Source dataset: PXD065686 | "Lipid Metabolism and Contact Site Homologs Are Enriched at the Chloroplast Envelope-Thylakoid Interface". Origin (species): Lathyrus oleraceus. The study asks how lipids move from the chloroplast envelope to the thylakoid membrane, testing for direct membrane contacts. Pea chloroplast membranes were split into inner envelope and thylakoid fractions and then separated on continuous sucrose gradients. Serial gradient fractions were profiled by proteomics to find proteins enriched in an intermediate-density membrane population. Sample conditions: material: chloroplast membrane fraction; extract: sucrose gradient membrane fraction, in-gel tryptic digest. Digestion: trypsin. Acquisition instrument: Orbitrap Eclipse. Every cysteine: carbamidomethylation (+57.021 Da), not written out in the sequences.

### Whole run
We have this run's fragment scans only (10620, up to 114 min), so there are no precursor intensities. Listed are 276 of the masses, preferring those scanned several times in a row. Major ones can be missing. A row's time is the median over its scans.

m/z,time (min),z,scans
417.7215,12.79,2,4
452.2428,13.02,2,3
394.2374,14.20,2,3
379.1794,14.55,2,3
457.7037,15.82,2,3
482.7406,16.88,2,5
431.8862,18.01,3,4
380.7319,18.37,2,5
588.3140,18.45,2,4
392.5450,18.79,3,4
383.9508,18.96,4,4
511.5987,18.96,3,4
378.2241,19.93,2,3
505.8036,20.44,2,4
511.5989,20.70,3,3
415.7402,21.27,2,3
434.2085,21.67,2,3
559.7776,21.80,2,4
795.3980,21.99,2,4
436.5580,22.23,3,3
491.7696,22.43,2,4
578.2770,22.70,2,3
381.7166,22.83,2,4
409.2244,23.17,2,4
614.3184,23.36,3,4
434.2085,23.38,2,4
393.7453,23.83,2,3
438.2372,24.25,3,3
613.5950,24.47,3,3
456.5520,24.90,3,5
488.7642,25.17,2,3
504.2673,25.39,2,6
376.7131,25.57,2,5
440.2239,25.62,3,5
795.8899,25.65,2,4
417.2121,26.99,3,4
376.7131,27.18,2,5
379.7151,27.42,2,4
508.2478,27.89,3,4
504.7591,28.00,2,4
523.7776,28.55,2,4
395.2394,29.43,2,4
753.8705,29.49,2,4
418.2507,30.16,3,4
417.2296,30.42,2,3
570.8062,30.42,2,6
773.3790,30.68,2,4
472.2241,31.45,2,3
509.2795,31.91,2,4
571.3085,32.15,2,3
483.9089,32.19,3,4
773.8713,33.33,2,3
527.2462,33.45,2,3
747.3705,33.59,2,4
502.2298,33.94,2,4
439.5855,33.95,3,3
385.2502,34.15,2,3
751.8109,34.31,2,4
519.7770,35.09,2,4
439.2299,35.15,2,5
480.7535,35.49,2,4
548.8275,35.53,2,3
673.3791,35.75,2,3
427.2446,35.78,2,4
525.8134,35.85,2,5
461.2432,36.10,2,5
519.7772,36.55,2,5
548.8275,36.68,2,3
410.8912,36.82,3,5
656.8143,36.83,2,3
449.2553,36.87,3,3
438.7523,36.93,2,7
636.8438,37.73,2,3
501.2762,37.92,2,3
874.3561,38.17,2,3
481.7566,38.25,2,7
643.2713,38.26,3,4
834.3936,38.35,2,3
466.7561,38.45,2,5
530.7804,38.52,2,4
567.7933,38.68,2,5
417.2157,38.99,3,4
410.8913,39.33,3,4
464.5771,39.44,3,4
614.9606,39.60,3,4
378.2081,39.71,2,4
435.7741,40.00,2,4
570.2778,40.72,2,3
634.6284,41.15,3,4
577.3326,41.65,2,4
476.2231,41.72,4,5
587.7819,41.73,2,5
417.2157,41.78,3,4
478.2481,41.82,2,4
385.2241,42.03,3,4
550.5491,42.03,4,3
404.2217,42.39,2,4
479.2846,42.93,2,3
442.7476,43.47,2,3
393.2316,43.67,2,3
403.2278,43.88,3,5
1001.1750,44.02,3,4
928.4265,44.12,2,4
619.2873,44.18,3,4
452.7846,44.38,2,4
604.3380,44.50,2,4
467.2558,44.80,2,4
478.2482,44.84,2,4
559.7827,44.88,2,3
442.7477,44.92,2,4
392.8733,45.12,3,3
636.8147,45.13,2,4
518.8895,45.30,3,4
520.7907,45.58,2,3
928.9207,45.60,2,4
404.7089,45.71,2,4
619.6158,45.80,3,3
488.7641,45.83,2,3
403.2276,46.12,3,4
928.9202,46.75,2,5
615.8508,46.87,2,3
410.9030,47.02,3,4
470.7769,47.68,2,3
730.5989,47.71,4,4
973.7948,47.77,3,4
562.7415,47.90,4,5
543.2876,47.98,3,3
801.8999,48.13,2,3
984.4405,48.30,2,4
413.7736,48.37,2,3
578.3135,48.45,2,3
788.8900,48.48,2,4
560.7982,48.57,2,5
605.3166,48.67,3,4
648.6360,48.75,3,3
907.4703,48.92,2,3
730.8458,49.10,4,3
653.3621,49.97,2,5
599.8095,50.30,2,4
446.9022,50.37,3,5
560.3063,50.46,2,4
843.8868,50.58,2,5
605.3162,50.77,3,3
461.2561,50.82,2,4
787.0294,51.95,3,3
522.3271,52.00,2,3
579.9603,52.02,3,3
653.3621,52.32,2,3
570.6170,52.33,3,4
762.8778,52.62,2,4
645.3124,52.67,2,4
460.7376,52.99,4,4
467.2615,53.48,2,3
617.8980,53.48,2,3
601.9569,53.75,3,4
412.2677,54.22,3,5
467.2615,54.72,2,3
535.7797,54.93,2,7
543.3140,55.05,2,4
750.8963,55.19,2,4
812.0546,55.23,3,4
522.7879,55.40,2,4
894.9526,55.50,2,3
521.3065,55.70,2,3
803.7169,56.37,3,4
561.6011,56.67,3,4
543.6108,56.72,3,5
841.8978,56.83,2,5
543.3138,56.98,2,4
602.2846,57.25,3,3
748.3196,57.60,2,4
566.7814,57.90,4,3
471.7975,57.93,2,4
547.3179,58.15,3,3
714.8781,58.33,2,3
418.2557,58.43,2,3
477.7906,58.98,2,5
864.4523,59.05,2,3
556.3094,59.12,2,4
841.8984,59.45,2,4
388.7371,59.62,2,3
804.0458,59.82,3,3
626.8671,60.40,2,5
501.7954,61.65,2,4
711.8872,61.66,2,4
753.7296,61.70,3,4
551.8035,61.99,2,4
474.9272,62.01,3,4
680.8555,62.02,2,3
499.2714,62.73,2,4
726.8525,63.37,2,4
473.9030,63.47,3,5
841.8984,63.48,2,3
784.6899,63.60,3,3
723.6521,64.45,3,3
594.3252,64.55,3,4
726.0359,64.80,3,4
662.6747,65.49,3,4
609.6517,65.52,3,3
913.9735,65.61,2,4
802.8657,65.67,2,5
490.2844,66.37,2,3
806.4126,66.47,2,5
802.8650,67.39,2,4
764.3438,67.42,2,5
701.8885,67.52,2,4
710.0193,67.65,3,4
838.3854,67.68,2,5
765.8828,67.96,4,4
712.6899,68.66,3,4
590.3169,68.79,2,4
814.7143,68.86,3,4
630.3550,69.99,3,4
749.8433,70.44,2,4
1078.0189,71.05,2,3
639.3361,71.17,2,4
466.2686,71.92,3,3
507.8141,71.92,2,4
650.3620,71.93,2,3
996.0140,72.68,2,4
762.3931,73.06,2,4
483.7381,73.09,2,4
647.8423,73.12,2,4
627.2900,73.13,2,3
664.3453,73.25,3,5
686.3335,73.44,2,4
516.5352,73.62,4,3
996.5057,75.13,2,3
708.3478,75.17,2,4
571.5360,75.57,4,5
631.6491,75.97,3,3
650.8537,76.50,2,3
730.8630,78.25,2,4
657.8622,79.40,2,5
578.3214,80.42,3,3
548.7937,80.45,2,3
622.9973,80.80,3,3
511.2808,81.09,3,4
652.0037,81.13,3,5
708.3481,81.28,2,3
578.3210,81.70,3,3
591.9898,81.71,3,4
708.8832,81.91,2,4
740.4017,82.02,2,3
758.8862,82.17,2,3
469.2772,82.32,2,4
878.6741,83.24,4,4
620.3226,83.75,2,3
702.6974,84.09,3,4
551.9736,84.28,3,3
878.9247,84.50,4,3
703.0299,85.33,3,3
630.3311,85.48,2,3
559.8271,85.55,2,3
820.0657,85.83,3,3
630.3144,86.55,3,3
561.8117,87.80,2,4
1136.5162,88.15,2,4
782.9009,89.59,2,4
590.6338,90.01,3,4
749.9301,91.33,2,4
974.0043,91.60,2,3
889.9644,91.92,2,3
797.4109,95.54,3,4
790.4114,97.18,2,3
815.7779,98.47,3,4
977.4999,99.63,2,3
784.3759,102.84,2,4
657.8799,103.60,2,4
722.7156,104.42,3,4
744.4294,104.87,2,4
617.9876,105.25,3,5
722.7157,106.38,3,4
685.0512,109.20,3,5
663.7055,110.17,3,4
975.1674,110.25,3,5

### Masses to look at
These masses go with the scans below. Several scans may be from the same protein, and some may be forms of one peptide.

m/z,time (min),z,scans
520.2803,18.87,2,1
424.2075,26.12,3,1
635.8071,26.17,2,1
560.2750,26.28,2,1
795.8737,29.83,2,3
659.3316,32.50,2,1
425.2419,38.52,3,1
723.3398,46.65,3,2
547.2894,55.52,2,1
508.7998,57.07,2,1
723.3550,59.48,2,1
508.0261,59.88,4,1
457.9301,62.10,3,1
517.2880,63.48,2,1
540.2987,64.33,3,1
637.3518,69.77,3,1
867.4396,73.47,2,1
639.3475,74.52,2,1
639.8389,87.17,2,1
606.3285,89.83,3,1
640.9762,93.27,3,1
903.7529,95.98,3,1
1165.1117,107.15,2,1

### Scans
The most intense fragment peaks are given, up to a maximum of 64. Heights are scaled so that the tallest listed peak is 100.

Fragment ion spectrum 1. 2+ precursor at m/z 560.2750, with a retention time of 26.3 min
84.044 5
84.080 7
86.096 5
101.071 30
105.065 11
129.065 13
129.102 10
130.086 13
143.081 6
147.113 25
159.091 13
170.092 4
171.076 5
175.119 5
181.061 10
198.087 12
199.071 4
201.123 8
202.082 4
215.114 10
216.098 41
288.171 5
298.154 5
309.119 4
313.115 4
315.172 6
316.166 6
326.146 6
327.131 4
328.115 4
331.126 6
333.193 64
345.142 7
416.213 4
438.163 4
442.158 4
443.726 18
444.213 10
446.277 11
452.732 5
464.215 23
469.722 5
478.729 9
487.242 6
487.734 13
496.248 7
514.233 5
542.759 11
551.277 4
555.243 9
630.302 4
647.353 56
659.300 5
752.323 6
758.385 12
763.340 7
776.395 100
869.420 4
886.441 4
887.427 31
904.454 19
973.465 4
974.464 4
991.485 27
Explained peaks:
147.113 y_1 +K
333.193 y_2 +W
446.277 y_3 +I
647.353 y_5 +SN
776.395 y_6 +E
904.454 y_7 +Q
452.732 y_7 2+
991.485 y_8 +S
496.248 y_8 2+
129.065 b_2 +GA
216.098 b_3 +S
129.102 y_1-H2O
130.086 y_1-NH3
316.166 y_2-NH3
315.172 y_5-H2O 2+
758.385 y_6-H2O
886.441 y_7-H2O
887.427 y_7-NH3
443.726 y_7-H2O 2+
444.213 y_7-NH3 2+
974.464 y_8-NH3
487.242 y_8-H2O 2+
487.734 y_8-NH3 2+
198.087 b_3-H2O
326.146 b_4-H2O
327.131 b_4-NH3
101.071 a_2
551.277 p-H2O 2+
202.082 internal-SN
313.115 internal-ESN-H2O
331.126 internal-ESN
345.142 internal-SQE
84.044 E-H2O immonium
84.080 K-NH3 immonium
86.096 L/I immonium
159.091 W immonium
Best candidate: GASQESNIWK
Probability correct: 0.99

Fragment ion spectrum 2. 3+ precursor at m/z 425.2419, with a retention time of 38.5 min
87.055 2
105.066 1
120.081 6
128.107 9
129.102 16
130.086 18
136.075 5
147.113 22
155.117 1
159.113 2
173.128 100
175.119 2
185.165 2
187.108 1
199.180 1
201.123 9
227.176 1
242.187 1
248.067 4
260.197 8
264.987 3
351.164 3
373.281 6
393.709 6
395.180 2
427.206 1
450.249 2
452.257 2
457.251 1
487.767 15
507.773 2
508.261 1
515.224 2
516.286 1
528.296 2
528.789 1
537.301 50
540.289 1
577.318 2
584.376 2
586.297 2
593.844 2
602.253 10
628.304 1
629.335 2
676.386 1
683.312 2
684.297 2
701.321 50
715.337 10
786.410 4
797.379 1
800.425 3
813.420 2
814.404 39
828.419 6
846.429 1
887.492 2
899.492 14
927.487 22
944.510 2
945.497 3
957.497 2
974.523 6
Explained peaks:
147.113 y_1 +K
260.197 y_2 +L
373.281 y_3 +L
887.492 y_7
974.523 y_8 +S
487.767 y_8 2+
537.301 y_9 2+ +V
593.844 y_10 2+ +I
201.123 b_2 +SI
786.410 b_7
393.709 b_7 2+
129.102 y_1-H2O
130.086 y_1-NH3
242.187 y_2-H2O
957.497 y_8-NH3
528.296 y_9-H2O 2+
528.789 y_9-NH3 2+
173.128 a_2
159.113 internal-VS-CO
187.108 internal-VS
199.180 internal-LL-CO
227.176 internal-LL
457.251 internal-VSNR
515.224 internal-NRQ(deam)D
87.055 N immonium
Best candidate: SIVSNRQ(deam)DLLK
Probability correct: 0.50
Close rivals: SIVSN(deam)RQDLLK - 0.45

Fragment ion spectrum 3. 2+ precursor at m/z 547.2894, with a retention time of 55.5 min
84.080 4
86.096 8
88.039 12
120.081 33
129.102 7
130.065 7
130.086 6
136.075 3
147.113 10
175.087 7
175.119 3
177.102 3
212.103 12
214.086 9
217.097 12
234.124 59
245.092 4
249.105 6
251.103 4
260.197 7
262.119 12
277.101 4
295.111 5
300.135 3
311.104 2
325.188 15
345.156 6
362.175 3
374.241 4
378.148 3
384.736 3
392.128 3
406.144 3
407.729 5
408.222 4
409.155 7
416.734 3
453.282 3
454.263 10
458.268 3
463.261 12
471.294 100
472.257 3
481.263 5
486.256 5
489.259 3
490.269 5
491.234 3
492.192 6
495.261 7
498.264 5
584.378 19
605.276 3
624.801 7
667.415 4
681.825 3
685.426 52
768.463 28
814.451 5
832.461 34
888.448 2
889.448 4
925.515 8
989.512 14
Explained peaks:
147.113 y_1 +K
260.197 y_2 +I
374.241 y_3 +N
471.294 y_4 +P
584.378 y_5 +L
685.426 y_6 +T
832.461 y_7 +M(ox)
416.734 y_7 2+
490.269 y_8 2+ +F
262.119 b_2 +NF
409.155 b_3 +M(ox)
129.102 y_1-H2O
130.086 y_1-NH3
453.282 y_4-H2O
454.263 y_4-NH3
667.415 y_6-H2O
768.463 y_7-CH4SO
814.451 y_7-H2O
384.736 y_7-CH4SO 2+
407.729 y_7-H2O 2+
408.222 y_7-NH3 2+
458.268 y_8-CH4SO 2+
481.263 y_8-H2O 2+
245.092 b_2-NH3
345.156 b_3-CH4SO
392.128 b_3-NH3
492.192 b_4-H2O
605.276 b_5-H2O
234.124 a_2
212.103 internal-PN
295.111 internal-FM(ox)
325.188 internal-LPN
362.175 internal-M(ox)TL
84.080 K-NH3 immonium
86.096 L/I immonium
120.081 F immonium
Best candidate: NFM(ox)TLPNIK
Probability correct: 0.99

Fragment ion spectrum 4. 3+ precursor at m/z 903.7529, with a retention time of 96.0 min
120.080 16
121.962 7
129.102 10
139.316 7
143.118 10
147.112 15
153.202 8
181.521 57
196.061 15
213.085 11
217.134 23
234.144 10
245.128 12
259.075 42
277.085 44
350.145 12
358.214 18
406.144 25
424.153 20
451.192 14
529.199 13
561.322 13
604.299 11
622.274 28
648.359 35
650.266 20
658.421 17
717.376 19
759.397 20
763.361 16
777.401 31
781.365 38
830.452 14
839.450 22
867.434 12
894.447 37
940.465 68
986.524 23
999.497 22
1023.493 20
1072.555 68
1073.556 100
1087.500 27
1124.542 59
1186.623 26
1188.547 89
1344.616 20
Explained peaks:
147.112 y_1 +K
561.322 y_5
648.359 y_6 +S
777.401 y_7 +E
940.465 y_8 +Y
1087.500 y_9 +M(ox)
1188.547 y_10 +T
1344.616 y_12 +GV
277.085 b_2 +EM(ox)
424.153 b_3 +F
781.365 b_6 +PFL
894.447 b_7 +I
129.102 y_1-H2O
759.397 y_7-H2O
1124.542 y_10-CH4SO
213.085 b_2-CH4SO
259.075 b_2-H2O
406.144 b_3-H2O
650.266 b_5-H2O
763.361 b_6-H2O
830.452 b_7-CH4SO
217.134 internal-FP-CO
245.128 internal-FP
358.214 internal-PFL
120.080 F immonium
Best candidate: EM(ox)FPFLIDQNNGVTM(ox)YESSDIVK
Probability correct: 0.99

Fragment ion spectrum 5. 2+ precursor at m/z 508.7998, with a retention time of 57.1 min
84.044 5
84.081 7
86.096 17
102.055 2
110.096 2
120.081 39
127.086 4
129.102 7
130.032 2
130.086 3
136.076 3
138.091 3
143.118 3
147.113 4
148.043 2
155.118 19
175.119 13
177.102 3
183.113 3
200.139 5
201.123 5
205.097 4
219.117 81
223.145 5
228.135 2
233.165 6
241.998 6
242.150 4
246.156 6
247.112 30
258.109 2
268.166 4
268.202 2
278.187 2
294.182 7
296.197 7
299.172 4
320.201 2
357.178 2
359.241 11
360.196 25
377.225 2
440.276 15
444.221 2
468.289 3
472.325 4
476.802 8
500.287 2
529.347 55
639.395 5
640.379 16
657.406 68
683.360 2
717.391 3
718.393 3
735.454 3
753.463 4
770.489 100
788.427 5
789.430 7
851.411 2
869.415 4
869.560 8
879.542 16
Explained peaks:
175.119 y_1 +R
246.156 y_2 +A
359.241 y_3 +L
472.325 y_4 +I
529.347 y_5 +G
657.406 y_6 +Q
770.489 y_7 +L
869.560 y_8 +V
247.112 b_2 +M(ox)V
360.196 b_3 +L
640.379 y_6-NH3
753.463 y_7-NH3
183.113 b_2-CH4SO
296.197 b_3-CH4SO
219.117 a_2
476.802 p-CH4SO 2+
500.287 p-NH3 2+
242.150 internal-LQ
299.172 internal-LQG
84.044 Q-NH3 immonium
86.096 L/I immonium
Best candidate: M(ox)VLQGILAR
Probability correct: 0.99

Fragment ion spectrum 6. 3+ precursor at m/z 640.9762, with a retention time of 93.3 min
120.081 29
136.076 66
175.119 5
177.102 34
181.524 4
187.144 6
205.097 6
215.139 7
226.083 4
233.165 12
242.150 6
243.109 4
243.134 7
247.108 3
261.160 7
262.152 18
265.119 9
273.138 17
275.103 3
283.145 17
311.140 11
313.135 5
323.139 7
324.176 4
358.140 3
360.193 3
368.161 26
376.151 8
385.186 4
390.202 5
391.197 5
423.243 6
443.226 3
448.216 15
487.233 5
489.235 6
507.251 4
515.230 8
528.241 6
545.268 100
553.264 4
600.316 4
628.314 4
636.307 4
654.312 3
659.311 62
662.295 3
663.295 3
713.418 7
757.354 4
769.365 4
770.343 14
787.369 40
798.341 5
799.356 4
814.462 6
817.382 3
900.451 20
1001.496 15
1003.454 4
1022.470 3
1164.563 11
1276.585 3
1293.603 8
Explained peaks:
175.119 y_1 +R
262.152 y_2 +S
391.197 y_3 +E
448.216 y_4 +G
545.268 y_5 +P
273.138 y_5 2+
659.311 y_6 +N
787.369 y_7 +Q
900.451 y_8 +L
1001.496 y_9 +T
1164.563 y_10 +Y
1293.603 y_11 +E
205.097 b_2 +GF
368.161 b_3 +Y
515.230 b_4 +F
628.314 b_5 +I
757.354 b_6 +E
528.241 y_5-NH3
769.365 y_7-H2O
770.343 y_7-NH3
385.186 y_7-H2O 2+
1276.585 y_11-NH3
1003.454 b_8-H2O
177.102 a_2
487.233 a_4
600.316 a_5
187.144 internal-TL-CO
215.139 internal-TL
233.165 internal-FI-CO
242.150 internal-LQ
243.109 internal-QN
243.134 internal-IE
247.108 internal-YT-H2O
261.160 internal-FI
265.119 internal-YT
283.145 internal-FY-CO
311.140 internal-FY
390.202 internal-FIE
553.264 internal-YFIE
120.081 F immonium
136.076 Y immonium
Best candidate: GFYFIEYTLQNPGESR
Probability correct: 0.99

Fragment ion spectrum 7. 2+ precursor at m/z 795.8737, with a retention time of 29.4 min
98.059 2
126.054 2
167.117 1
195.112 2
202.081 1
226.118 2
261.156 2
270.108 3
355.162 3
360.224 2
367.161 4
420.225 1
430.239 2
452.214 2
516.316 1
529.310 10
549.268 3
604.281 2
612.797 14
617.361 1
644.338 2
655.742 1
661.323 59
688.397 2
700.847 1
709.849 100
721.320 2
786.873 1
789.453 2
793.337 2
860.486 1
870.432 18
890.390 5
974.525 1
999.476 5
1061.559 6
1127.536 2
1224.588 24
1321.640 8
Explained peaks:
430.239 y_4
529.310 y_5 +V
644.338 y_6 +D
870.432 y_8 +PE
999.476 y_9 +E
1127.536 y_10 +Q
1224.588 y_11 +P
612.797 y_11 2+
1321.640 y_12 +P
661.323 y_12 2+
709.849 y_13 2+ +P
270.108 b_3 +GDP
367.161 b_4 +P
721.320 b_7 +PQE
604.281 y_11-NH3 2+
700.847 y_13-H2O 2+
786.873 p-H2O 2+
167.117 internal-PP-CO
195.112 internal-PP
226.118 internal-PQ
355.162 internal-PQE
420.225 internal-PPPQ
452.214 internal-PPQE
549.268 internal-PPPQE
Best candidate: GDPPPQEPEDVGPTR
Probability correct: 0.99

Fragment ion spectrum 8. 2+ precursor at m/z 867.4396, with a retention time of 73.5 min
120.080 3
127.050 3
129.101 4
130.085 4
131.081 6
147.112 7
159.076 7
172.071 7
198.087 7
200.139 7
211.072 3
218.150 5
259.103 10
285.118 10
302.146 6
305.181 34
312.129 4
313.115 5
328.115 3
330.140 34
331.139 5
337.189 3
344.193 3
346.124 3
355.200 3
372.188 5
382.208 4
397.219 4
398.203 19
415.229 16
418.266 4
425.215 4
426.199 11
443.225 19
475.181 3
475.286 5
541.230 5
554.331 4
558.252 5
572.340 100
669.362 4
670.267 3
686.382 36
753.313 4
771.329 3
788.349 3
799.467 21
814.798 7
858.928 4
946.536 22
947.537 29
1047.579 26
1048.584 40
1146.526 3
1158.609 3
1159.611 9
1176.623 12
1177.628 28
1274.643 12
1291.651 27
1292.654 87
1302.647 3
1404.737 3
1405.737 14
Explained peaks:
147.112 y_1 +K
218.150 y_2 +A
305.181 y_3 +S
418.266 y_4 +I
475.286 y_5 +G
572.340 y_6 +P
686.382 y_7 +N
799.467 y_8 +L
946.536 y_9 +F
1047.579 y_10 +T
1176.623 y_11 +E
1291.651 y_12 +D
1404.737 y_13 +I
159.076 b_2 +AS
330.140 b_4 +GN
443.225 b_5 +I
558.252 b_6 +D
129.101 y_1-H2O
130.085 y_1-NH3
200.139 y_2-H2O
554.331 y_6-H2O
669.362 y_7-NH3
1158.609 y_11-H2O
198.087 b_3-H2O
312.129 b_4-H2O
313.115 b_4-NH3
425.215 b_5-H2O
426.199 b_5-NH3
541.230 b_6-NH3
670.267 b_7-NH3
131.081 a_2
302.146 a_4
415.229 a_5
858.928 p-NH3 2+
172.071 internal-GN
259.103 internal-SGN
328.115 internal-DET-H2O
346.124 internal-DET
355.200 internal-PGIS
372.188 internal-SGNI
382.208 internal-LNPG
120.080 F immonium
Best candidate: ASGNIDETFLNPGISAK
Probability correct: 0.99

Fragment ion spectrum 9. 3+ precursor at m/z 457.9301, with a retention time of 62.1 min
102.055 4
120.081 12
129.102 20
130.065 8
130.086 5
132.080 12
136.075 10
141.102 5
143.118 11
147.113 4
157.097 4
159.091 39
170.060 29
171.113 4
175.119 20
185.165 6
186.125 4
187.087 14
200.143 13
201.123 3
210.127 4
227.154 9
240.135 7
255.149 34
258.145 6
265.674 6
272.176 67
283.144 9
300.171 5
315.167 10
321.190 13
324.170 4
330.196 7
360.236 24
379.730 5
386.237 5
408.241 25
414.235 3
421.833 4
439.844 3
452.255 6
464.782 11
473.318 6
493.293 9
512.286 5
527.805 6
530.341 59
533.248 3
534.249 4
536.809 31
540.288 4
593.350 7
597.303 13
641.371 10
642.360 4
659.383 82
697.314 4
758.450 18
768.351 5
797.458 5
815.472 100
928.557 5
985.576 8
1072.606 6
Explained peaks:
175.119 y_1 +R
360.236 y_3 +GK
473.318 y_4 +I
530.341 y_5 +G
265.674 y_5 2+
659.383 y_6 +E
330.196 y_6 2+
758.450 y_7 +V
379.730 y_7 2+
815.472 y_8 +G
408.241 y_8 2+
928.557 y_9 +I
464.782 y_9 2+
985.576 y_10 +G
493.293 y_10 2+
1072.606 y_11 +S
536.809 y_11 2+
593.350 y_12 2+ +I
300.171 b_2 +WI
641.371 y_6-H2O
642.360 y_6-NH3
321.190 y_6-H2O 2+
797.458 y_8-H2O
527.805 y_11-H2O 2+
272.176 a_2
452.255 p-NH3 3+
129.102 internal-GV-CO
143.118 internal-GI-CO
157.097 internal-GV
171.113 internal-GI
186.125 internal-GK
201.123 internal-IS
240.135 internal-ISG-H2O
258.145 internal-ISG
315.167 internal-SGIG
102.055 E immonium
159.091 W immonium
Best candidate: WISGIGVEGIGKR
Probability correct: 0.99

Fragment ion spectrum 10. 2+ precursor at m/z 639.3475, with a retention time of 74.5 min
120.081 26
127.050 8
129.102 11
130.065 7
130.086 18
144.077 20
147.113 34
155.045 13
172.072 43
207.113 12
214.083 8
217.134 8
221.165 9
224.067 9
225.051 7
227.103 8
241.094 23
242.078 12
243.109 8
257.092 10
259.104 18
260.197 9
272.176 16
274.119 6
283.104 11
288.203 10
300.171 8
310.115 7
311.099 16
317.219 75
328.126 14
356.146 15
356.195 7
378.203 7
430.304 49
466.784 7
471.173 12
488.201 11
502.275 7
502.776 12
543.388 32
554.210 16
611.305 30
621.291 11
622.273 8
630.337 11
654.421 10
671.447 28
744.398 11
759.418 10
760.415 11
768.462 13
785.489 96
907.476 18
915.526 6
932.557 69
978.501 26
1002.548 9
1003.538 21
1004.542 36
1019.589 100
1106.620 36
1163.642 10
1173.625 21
Explained peaks:
147.113 y_1 +K
260.197 y_2 +I
317.219 y_3 +G
430.304 y_4 +L
543.388 y_5 +L
671.447 y_6 +Q
785.489 y_7 +N
932.557 y_8 +F
466.784 y_8 2+
1019.589 y_9 +S
1106.620 y_10 +S
1163.642 y_11 +G
172.072 b_2 +NG
259.104 b_3 +S
129.102 y_1-H2O
130.086 y_1-NH3
654.421 y_6-NH3
768.462 y_7-NH3
915.526 y_8-NH3
155.045 b_2-NH3
241.094 b_3-H2O
242.078 b_3-NH3
328.126 b_4-H2O
144.077 a_2
630.337 p-H2O 2+
243.109 internal-NQ
356.195 internal-NQL
120.081 F immonium
Best candidate: NGSSFNQLLGIK
Probability correct: 0.99

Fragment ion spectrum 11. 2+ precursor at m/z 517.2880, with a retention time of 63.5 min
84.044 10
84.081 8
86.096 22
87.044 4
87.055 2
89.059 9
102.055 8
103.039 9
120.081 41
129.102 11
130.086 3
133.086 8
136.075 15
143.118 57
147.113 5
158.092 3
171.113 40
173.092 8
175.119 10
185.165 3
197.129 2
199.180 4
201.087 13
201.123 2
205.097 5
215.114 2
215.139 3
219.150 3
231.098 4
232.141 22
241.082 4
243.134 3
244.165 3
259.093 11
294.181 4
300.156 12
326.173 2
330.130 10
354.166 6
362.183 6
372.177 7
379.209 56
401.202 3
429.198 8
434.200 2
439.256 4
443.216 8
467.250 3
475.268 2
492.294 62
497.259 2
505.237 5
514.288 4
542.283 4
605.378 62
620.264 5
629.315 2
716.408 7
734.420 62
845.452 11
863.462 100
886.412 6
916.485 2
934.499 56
Explained peaks:
175.119 y_1 +R
232.141 y_2 +G
379.209 y_3 +F
492.294 y_4 +I
605.378 y_5 +L
734.420 y_6 +E
863.462 y_7 +E
934.499 y_8 +A
171.113 b_2 +VA
300.156 b_3 +E
429.198 b_4 +E
542.283 b_5 +L
158.092 y_1-NH3
215.114 y_2-NH3
362.183 y_3-NH3
475.268 y_4-NH3
716.408 y_6-H2O
845.452 y_7-H2O
916.485 y_8-H2O
143.118 a_2
401.202 a_4
514.288 a_5
173.092 internal-AE-CO
201.087 internal-AE
205.097 internal-FG
215.139 internal-EL-CO
231.098 internal-EE-CO
241.082 internal-EE-H2O
243.134 internal-EL
259.093 internal-EE
330.130 internal-AEE
354.166 internal-EEL-H2O
372.177 internal-EEL
443.216 internal-AEEL
84.044 E-H2O immonium
86.096 L/I immonium
102.055 E immonium
120.081 F immonium
Best candidate: VAEELIFGR
Probability correct: 0.99

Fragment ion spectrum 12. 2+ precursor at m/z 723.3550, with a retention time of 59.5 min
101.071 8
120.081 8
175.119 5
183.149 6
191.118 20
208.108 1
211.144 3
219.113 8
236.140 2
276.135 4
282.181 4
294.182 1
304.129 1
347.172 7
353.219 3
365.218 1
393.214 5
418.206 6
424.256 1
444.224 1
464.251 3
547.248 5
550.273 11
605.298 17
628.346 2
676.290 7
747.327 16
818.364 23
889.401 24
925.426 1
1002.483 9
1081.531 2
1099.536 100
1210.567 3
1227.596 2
Explained peaks:
175.119 y_1 +R
418.206 y_4 +GAD
547.248 y_5 +E
676.290 y_6 +E
747.327 y_7 +A
818.364 y_8 +A
889.401 y_9 +A
1002.483 y_10 +L
1099.536 y_11 +P
550.273 y_11 2+
1227.596 y_12 +Q
219.113 b_2 +AF
347.172 b_3 +Q
444.224 b_4 +P
628.346 b_6 +LA
1081.531 y_11-H2O
1210.567 y_12-NH3
605.298 y_12-H2O 2+
191.118 a_2
183.149 internal-PL-CO
211.144 internal-PL
276.135 internal-FQ
282.181 internal-PLA
353.219 internal-PLAA
424.256 internal-PLAAA
101.071 Q immonium
120.081 F immonium
Best candidate: AFQPLAAAEEGADR
Probability correct: 0.99

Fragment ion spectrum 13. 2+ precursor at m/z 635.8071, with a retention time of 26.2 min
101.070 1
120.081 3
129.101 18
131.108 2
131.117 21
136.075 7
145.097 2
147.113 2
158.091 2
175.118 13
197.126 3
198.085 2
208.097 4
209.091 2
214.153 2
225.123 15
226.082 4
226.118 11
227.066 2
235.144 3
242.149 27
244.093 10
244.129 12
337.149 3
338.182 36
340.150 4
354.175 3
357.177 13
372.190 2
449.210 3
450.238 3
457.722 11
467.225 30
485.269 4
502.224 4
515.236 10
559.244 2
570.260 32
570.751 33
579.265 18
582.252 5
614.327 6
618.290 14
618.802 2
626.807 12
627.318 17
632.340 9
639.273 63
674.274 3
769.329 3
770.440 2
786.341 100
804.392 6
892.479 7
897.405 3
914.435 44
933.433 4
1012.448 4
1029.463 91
Explained peaks:
175.118 y_1 +R
338.182 y_2 +Y
467.225 y_3 +E
582.252 y_4 +D
639.273 y_5 +G
786.341 y_6 +F
914.435 y_7 +K
457.722 y_7 2+
1029.463 y_8 +D
515.236 y_8 2+
579.265 y_9 2+ +Q
242.149 b_2 +LQ
357.177 b_3 +D
485.269 b_4 +K
632.340 b_5 +F
804.392 b_7 +GD
933.433 b_8 +E
158.091 y_1-NH3
449.210 y_3-H2O
897.405 y_7-NH3
570.260 y_9-H2O 2+
570.751 y_9-NH3 2+
225.123 b_2-NH3
340.150 b_3-NH3
614.327 b_5-H2O
214.153 a_2
626.807 p-H2O 2+
244.093 internal-QD
244.129 internal-DK
372.190 internal-QDK
101.070 Q immonium
120.081 F immonium
136.075 Y immonium
Best candidate: LQDKFGDEYR
Probability correct: 0.99

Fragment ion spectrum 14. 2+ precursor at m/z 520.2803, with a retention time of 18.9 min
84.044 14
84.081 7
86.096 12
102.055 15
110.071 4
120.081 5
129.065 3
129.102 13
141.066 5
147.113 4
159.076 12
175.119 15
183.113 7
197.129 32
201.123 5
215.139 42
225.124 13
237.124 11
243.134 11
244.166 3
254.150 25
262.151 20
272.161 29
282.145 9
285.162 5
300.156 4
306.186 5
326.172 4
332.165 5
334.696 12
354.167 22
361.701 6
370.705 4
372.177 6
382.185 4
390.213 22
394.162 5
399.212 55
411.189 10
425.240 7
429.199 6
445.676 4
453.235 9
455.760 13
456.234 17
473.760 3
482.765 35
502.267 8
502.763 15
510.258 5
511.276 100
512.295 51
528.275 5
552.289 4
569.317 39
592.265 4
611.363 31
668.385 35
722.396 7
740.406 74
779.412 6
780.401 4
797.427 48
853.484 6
Explained peaks:
175.119 y_1 +R
262.151 y_2 +S
399.212 y_3 +H
797.427 y_7
455.760 y_8 2+ +L
243.134 b_2 +(ac)-SL
382.185 y_3-NH3
779.412 y_7-H2O
780.401 y_7-NH3
390.213 y_7-H2O 2+
225.124 b_2-H2O
102.055 a_1
215.139 a_2
511.276 p-H2O 2+
86.096 L/I immonium
110.071 H immonium
Best candidate: (ac)-SLLTPSHSR
Probability correct: 0.80

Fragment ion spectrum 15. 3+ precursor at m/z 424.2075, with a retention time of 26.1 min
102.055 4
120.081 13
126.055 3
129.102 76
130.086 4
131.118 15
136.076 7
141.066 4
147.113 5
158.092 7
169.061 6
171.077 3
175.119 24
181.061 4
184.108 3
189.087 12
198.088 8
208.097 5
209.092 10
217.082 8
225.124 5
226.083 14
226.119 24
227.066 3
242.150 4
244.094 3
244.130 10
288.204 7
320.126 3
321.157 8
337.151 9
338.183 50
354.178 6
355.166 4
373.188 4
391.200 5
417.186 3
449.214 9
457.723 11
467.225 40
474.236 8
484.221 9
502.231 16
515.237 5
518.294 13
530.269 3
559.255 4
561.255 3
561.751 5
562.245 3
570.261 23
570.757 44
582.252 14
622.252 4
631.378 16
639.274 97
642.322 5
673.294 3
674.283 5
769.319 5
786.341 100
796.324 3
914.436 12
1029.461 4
Same neutral mass as scan 13, at another charge and at about the same time. The peaks in common include that scan's y_3, y_4, y_5, y_6, y_7, y_7 2+, y_8 and y_8 2+.
Explained peaks:
175.119 y_1 +R
338.183 y_2 +Y
467.225 y_3 +E
582.252 y_4 +D
639.274 y_5 +G
786.341 y_6 +F
914.436 y_7 +K
457.723 y_7 2+
1029.461 y_8 +D
515.237 y_8 2+
242.150 b_2 +LQ
158.092 y_1-NH3
321.157 y_2-NH3
449.214 y_3-H2O
622.252 y_5-NH3
769.319 y_6-NH3
570.261 y_9-H2O 2+
570.757 y_9-NH3 2+
225.124 b_2-NH3
244.094 internal-QD
244.130 internal-DK
320.126 internal-FGD
391.200 internal-DKF
102.055 E immonium
120.081 F immonium
136.076 Y immonium
Best candidate: LQDKFGDEYR
Probability correct: 0.99

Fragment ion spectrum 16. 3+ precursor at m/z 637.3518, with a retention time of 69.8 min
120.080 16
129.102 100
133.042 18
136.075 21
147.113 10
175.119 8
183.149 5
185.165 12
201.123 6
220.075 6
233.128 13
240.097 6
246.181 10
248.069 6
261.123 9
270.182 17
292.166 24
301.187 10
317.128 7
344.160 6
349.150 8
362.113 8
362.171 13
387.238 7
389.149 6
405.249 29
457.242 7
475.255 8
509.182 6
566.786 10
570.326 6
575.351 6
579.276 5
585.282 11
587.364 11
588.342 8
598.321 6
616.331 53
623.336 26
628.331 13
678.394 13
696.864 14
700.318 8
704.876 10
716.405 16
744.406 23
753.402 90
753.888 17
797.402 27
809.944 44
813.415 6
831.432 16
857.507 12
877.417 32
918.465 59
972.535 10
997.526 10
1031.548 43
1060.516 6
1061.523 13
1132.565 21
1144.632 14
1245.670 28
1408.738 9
Explained peaks:
175.119 y_1 +R
587.364 y_5
716.405 y_6 +E
831.432 y_7 +D
918.465 y_8 +S
1031.548 y_9 +L
1144.632 y_10 +L
1245.670 y_11 +T
1408.738 y_12 +Y
704.876 y_12 2+
753.402 y_13 2+ +P
809.944 y_14 2+ +L
292.166 b_2 +YK
405.249 b_3 +L
813.415 y_7-H2O
387.238 b_3-H2O
201.123 internal-LS
233.128 internal-PY-CO
261.123 internal-PY
344.160 internal-PYT-H2O
362.171 internal-PYT
475.255 internal-LPYT
588.342 internal-PYTLL
136.075 Y immonium
Best candidate: YKLPYTLLSDEGNKIR
Probability correct: 0.99
Probably mixed in: GVCSNFLCDLKPGSEVK, charge 3, m/z 637.31; its peaks: y_1 147.113, y_2 246.181, b_3 317.128, y_6 616.331, y_8 857.507, y_9 972.535, y_10 1132.565

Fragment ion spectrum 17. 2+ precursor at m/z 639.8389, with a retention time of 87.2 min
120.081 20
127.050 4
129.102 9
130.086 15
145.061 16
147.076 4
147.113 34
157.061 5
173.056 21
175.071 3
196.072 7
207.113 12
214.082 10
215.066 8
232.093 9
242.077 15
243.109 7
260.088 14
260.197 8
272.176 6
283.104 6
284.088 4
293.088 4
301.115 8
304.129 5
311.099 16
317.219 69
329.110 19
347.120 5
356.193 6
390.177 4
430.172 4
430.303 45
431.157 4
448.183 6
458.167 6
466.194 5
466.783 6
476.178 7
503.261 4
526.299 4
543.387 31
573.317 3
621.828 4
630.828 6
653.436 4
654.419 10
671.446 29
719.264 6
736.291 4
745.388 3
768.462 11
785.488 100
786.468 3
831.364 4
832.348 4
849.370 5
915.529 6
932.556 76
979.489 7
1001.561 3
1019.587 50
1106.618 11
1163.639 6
Compared with scan 10, this peptide measures about 0.98 Da heavier. The peaks in common include that scan's y_5, y_6, y_7, y_8, y_8 2+, y_9, y_10 and y_11. Moved by the same mass: that scan's b_2 to 173.056, b_3 to 260.088.
Explained peaks:
147.113 y_1 +K
260.197 y_2 +I
317.219 y_3 +G
430.303 y_4 +L
543.387 y_5 +L
671.446 y_6 +Q
785.488 y_7 +N
932.556 y_8 +F
466.783 y_8 2+
1019.587 y_9 +S
1106.618 y_10 +S
1163.639 y_11 +G
173.056 b_2 +N(deam)G
260.088 b_3 +S
347.120 b_4 +S
736.291 b_7 +FNQ
849.370 b_8 +L
129.102 y_1-H2O
130.086 y_1-NH3
654.419 y_6-NH3
768.462 y_7-NH3
915.529 y_8-NH3
573.317 y_11-H2O 2+
242.077 b_3-H2O
329.110 b_4-H2O
476.178 b_5-H2O
719.264 b_7-NH3
831.364 b_8-H2O
832.348 b_8-NH3
145.061 a_2
232.093 a_3
630.828 p-H2O 2+
147.076 internal-SS-CO
157.061 internal-SS-H2O
175.071 internal-SS
243.109 internal-NQ
356.193 internal-NQL
390.177 internal-FNQ
503.261 internal-FNQL
120.081 F immonium
Best candidate: N(deam)GSSFNQLLGIK
Probability correct: 0.99

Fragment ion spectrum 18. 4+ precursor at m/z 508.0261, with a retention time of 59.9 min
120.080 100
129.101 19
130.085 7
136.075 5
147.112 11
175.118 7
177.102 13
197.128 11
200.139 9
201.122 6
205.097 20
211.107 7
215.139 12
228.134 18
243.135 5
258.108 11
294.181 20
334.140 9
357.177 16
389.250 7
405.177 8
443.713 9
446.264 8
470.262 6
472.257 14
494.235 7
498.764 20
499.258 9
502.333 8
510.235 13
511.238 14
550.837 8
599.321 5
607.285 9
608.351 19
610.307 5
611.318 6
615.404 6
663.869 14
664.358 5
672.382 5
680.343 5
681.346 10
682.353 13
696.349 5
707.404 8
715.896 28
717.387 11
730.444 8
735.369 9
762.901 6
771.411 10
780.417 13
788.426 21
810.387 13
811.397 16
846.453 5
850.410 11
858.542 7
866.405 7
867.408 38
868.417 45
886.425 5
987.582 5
Explained peaks:
147.112 y_1 +K
389.250 y_3 +NK
502.333 y_4 +L
730.444 y_6 +DI
858.542 y_7 +K
987.582 y_8 +E
550.837 y_9 2+ +L
608.351 y_10 2+ +D
672.382 y_11 2+ +Q
715.896 y_12 2+ +S
780.417 y_13 2+ +E
228.134 b_2 +VQ
357.177 b_3 +E
470.262 b_4 +L
129.101 y_1-H2O
130.085 y_1-NH3
663.869 y_11-NH3 2+
771.411 y_13-H2O 2+
211.107 b_2-NH3
200.139 a_2
Best candidate: VQELESQDLEKDILNKK
Probability correct: 0.99

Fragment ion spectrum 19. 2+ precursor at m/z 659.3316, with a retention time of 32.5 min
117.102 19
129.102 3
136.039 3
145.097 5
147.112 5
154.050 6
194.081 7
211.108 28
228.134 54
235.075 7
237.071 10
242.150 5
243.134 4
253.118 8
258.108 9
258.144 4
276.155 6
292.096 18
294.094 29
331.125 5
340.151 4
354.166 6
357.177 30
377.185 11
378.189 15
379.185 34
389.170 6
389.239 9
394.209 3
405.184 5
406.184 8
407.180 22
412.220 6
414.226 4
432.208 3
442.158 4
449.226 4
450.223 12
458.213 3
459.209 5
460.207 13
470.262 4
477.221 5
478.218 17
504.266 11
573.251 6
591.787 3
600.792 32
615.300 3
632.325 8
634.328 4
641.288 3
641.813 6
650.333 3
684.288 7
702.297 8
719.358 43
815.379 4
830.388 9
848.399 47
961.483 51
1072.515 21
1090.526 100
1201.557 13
Against scan 18, this peptide measures about 711.43 Da lighter. Recurring here: that scan's b_2, b_3, b_4 and y_1. Shifted by that mass: scan 18's y_8 to 276.155 (y_2 here).
Explained peaks:
147.112 y_1 +K
276.155 y_2 +E
389.239 y_3 +L
504.266 y_4 +D
632.325 y_5 +Q
719.358 y_6 +S
848.399 y_7 +E
961.483 y_8 +L
1090.526 y_9 +E
228.134 b_2 +VQ
357.177 b_3 +E
470.262 b_4 +L
129.102 y_1-H2O
258.144 y_2-H2O
615.300 y_5-NH3
830.388 y_7-H2O
1072.515 y_9-H2O
1201.557 y_10-NH3
600.792 y_10-H2O 2+
211.108 b_2-NH3
340.151 b_3-NH3
243.134 internal-EL
258.108 internal-QE
331.125 internal-SQD
459.209 internal-ELES
Best candidate: VQELESQDLEK
Probability correct: 0.99

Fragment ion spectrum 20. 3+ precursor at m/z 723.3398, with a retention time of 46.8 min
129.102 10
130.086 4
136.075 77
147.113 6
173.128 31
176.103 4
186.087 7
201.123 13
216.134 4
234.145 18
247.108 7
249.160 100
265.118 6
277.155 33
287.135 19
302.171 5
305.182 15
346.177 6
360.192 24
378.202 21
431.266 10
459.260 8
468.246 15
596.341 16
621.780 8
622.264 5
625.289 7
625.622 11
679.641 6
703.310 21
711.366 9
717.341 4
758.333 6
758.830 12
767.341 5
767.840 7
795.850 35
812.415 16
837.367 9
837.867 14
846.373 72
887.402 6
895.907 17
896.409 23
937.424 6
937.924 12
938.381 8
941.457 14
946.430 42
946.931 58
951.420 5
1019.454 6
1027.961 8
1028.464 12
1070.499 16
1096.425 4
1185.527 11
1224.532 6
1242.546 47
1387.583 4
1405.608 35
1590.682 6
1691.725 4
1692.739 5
Explained peaks:
147.113 y_1 +K
234.145 y_2 +S
305.182 y_3 +A
468.246 y_4 +Y
596.341 y_5 +K
711.366 y_6 +D
812.415 y_7 +T
941.457 y_8 +E
1070.499 y_9 +E
1185.527 y_10 +D
1242.546 y_11 +G
621.780 y_11 2+
1405.608 y_12 +Y
703.310 y_12 2+
767.341 y_13 2+ +Q
1590.682 y_14 +G
795.850 y_14 2+
1691.725 y_15 +T
846.373 y_15 2+
895.907 y_16 2+ +V
946.430 y_17 2+ +T
1027.961 y_18 2+ +Y
277.155 b_2 +LY
378.202 b_3 +T
129.102 y_1-H2O
130.086 y_1-NH3
216.134 y_2-H2O
1224.532 y_11-H2O
758.333 y_13-H2O 2+
758.830 y_13-NH3 2+
837.367 y_15-H2O 2+
837.867 y_15-NH3 2+
887.402 y_16-NH3 2+
937.424 y_17-H2O 2+
937.924 y_17-NH3 2+
1019.454 y_18-NH3 2+
360.192 b_3-H2O
459.260 b_4-H2O
249.160 a_2
717.341 p-H2O 3+
173.128 internal-TV-CO
186.087 internal-GQ
201.123 internal-TV
247.108 internal-YT-H2O
265.118 internal-YT
287.135 internal-TGQ
302.171 internal-TVT
136.075 Y immonium
767.840 y_13 2+ 13C
896.409 y_16 2+ 13C
946.931 y_17 2+ 13C
1028.464 y_18 2+ 13C
1692.739 y_15 13C
Best candidate: LYTVTGQYGDEETDKYASK
Probability correct: 0.99

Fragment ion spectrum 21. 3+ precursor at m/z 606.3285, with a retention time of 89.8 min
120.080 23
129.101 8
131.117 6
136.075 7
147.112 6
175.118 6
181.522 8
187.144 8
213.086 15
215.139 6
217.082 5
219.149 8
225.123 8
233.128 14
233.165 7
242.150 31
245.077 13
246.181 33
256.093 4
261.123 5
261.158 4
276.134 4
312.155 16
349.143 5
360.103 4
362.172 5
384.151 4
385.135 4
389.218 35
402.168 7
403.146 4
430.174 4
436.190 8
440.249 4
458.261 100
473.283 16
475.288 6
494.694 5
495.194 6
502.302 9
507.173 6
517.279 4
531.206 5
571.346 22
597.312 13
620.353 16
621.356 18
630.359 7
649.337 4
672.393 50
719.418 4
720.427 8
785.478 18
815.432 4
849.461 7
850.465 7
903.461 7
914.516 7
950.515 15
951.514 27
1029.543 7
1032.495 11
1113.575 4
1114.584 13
Explained peaks:
147.112 y_1 +K
246.181 y_2 +V
458.261 y_4 +PD
571.346 y_5 +I
672.393 y_6 +T
785.478 y_7 +L
914.516 y_8 +E
1029.543 y_9 +D
242.150 b_2 +IQ
389.218 b_3 +F
502.302 b_4 +I
630.359 b_5 +Q
903.461 b_8 +GTD
1032.495 b_9 +E
129.101 y_1-H2O
440.249 y_4-H2O
1113.575 y_10-NH3
649.337 y_12-H2O 2+
225.123 b_2-NH3
187.144 internal-LT-CO
213.086 internal-PD
215.139 internal-LT
217.082 internal-TD
233.165 internal-FI-CO
245.077 internal-DE
261.158 internal-FI
276.134 internal-QF
312.155 internal-PDV
403.146 internal-GTDE
517.279 internal-QFIQ
120.080 F immonium
Best candidate: IQFIQGTDELTIPDVK
Probability correct: 0.99

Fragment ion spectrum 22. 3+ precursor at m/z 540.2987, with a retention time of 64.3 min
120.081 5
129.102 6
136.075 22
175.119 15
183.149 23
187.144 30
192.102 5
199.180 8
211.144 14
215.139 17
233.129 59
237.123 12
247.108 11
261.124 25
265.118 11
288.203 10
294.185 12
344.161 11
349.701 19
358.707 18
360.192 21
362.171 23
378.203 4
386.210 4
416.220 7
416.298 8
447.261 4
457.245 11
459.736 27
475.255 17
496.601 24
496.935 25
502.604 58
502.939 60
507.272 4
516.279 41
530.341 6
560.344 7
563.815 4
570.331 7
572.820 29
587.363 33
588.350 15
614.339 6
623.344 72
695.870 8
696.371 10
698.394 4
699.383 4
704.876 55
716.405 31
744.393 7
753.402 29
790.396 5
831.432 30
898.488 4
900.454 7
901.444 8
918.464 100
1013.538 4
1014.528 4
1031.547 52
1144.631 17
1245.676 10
Compared with scan 16, the neutral mass is about 291.16 Da lighter. Shared peaks include scan 16's y_6, y_7, y_8, y_9, y_10, y_11, y_12 2+ and y_13 2+.
Explained peaks:
175.119 y_1 +R
288.203 y_2 +I
416.298 y_3 +K
530.341 y_4 +N
587.363 y_5 +G
294.185 y_5 2+
716.405 y_6 +E
358.707 y_6 2+
831.432 y_7 +D
416.220 y_7 2+
918.464 y_8 +S
459.736 y_8 2+
1031.547 y_9 +L
516.279 y_9 2+
1144.631 y_10 +L
572.820 y_10 2+
1245.676 y_11 +T
623.344 y_11 2+
704.876 y_12 2+ +Y
753.402 y_13 2+ +P
502.604 y_13 3+
211.144 b_2 +LP
475.255 b_4 +YT
698.394 y_6-H2O
699.383 y_6-NH3
349.701 y_6-H2O 2+
900.454 y_8-H2O
901.444 y_8-NH3
1013.538 y_9-H2O
507.272 y_9-H2O 2+
563.815 y_10-H2O 2+
614.339 y_11-H2O 2+
695.870 y_12-H2O 2+
744.393 y_13-H2O 2+
457.245 b_4-H2O
570.331 b_5-H2O
183.149 a_2
447.261 a_4
187.144 internal-TL-CO
215.139 internal-TL
233.129 internal-PY-CO
237.123 internal-YT-CO
247.108 internal-YT-H2O
261.124 internal-PY
265.118 internal-YT
344.161 internal-PYT-H2O
360.192 internal-YTL-H2O
362.171 internal-PYT
378.203 internal-YTL
136.075 Y immonium
502.939 y_13 3+ 13C
696.371 y_12-H2O 2+ 13C
Best candidate: LPYTLLSDEGNKIR
Probability correct: 0.99

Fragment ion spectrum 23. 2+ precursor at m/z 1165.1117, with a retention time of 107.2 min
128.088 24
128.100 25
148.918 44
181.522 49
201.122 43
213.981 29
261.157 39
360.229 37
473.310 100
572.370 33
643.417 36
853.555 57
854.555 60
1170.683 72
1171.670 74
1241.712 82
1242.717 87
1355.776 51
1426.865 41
Explained peaks:
261.157 y_2 +NK
360.229 y_3 +V
473.310 y_4 +L
643.417 y_6 +AV
853.555 y_8 +PL
1170.683 y_11 +TSE
1241.712 y_12 +A
201.122 a_2
854.555 y_8 13C
1242.717 y_12 13C
Best candidate: DILDTDGSSALATSEPLAVLVNK
Probability correct: 0.90

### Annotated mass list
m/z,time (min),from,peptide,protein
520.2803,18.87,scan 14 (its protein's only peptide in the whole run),(ac)-SLLTPSHSR (uncertain),"F-box domain-containing protein (A0A9D5AZL9), if the peptide is right (rests on one peptide)"
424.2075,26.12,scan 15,LQDKFGDEYR,Zinc metalloprotease egy2 (A0A9D4YCN1)
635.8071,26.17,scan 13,LQDKFGDEYR,Zinc metalloprotease egy2 (A0A9D4YCN1)
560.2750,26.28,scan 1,GASQESNIWK,"Chlorophyll synthase, chloroplastic (A0A9D5B443)"
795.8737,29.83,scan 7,GDPPPQEPEDVGPTR,"NAD(P)H-quinone oxidoreductase subunit U, chloroplastic (A0A9D4WP75)"
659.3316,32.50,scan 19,VQELESQDLEK,"NAD(P)H-quinone oxidoreductase subunit U, chloroplastic (A0A9D4WP75)"
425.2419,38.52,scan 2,SIVSNRQ(deam)DLLK (site uncertain),Zinc metalloprotease egy2 (A0A9D4YCN1)
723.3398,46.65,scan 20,LYTVTGQYGDEETDKYASK,PsbP domain-containing protein 3 (A0A9D4WJ57)
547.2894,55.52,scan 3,NFM(ox)TLPNIK,"Ribulose bisphosphate carboxylase/oxygenase activase, chloroplastic (A0A9D5AH20)"
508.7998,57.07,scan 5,M(ox)VLQGILAR,"Zeaxanthin epoxidase, chloroplastic (A0A9D4XFT2)"
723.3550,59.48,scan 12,AFQPLAAAEEGADR,ATP-dependent Clp protease proteolytic subunit (A0A9D5AB12)
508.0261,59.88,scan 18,VQELESQDLEKDILNKK,"NAD(P)H-quinone oxidoreductase subunit U, chloroplastic (A0A9D4WP75)"
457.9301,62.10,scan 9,WISGIGVEGIGKR,"Ribulose bisphosphate carboxylase/oxygenase activase, chloroplastic (A0A9D5AH20)"
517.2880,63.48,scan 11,VAEELIFGR,ftsh11
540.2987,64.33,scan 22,LPYTLLSDEGNKIR,"Peroxiredoxin Q, chloroplastic (A0A9D5AKE0)"
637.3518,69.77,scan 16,YKLPYTLLSDEGNKIR,"Peroxiredoxin Q, chloroplastic (A0A9D5AKE0)"
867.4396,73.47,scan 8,ASGNIDETFLNPGISAK,ftsh11
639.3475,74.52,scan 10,NGSSFNQLLGIK,"Chlorophyll synthase, chloroplastic (A0A9D5B443)"
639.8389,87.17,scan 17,N(deam)GSSFNQLLGIK,"Chlorophyll synthase, chloroplastic (A0A9D5B443)"
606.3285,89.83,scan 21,IQFIQGTDELTIPDVK,Photosystem II reaction center Psb28 protein (A0A9D5A4L6)
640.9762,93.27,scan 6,GFYFIEYTLQNPGESR,PsbP domain-containing protein 3 (A0A9D4WJ57)
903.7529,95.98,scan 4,EM(ox)FPFLIDQNNGVTM(ox)YESSDIVK,GST N-terminal domain-containing protein (A0A9D5B978)
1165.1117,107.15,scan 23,DILDTDGSSALATSEPLAVLVNK,C-terminal processing peptidase (A0A9D4WAS5)

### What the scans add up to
- Scans 1, 10 and 17: 2 peptides of Chlorophyll synthase, chloroplastic (KIW84_034137, A0A9D5B443). These scans cover residues 70-91 of its 380 residues.
- Scans 2, 13 and 15: 2 peptides of Zinc metalloprotease egy2 (KIW84_021136, A0A9D4YCN1). These scans cover residues 192-201 and 323-333 of its 516 residues.
- Scans 3 and 9: 2 peptides of Ribulose bisphosphate carboxylase/oxygenase activase, chloroplastic (KIW84_053606, A0A9D5AH20). These scans cover residues 240-248 and 452-464 of its 527 residues.
- Scans 6 and 20: 2 peptides of PsbP domain-containing protein 3 (KIW84_050260, A0A9D4WJ57). These scans cover residues 180-195 and 213-231 of its 243 residues.
- Scans 7, 18 and 19: 3 peptides of NAD(P)H-quinone oxidoreductase subunit U, chloroplastic (KIW84_053025, A0A9D4WP75). These scans cover residues 116-132 and 179-193 of its 215 residues.
- Scans 8 and 11: 2 peptides of Ftsh-like protease (ftsh11, Q6A167). These scans cover residues 241-257 and 658-666 of its 786 residues.
- Scans 16 and 22: 2 peptides of Peroxiredoxin Q, chloroplastic (KIW84_040684, A0A9D5AKE0). These scans cover residues 157-172 of its 223 residues.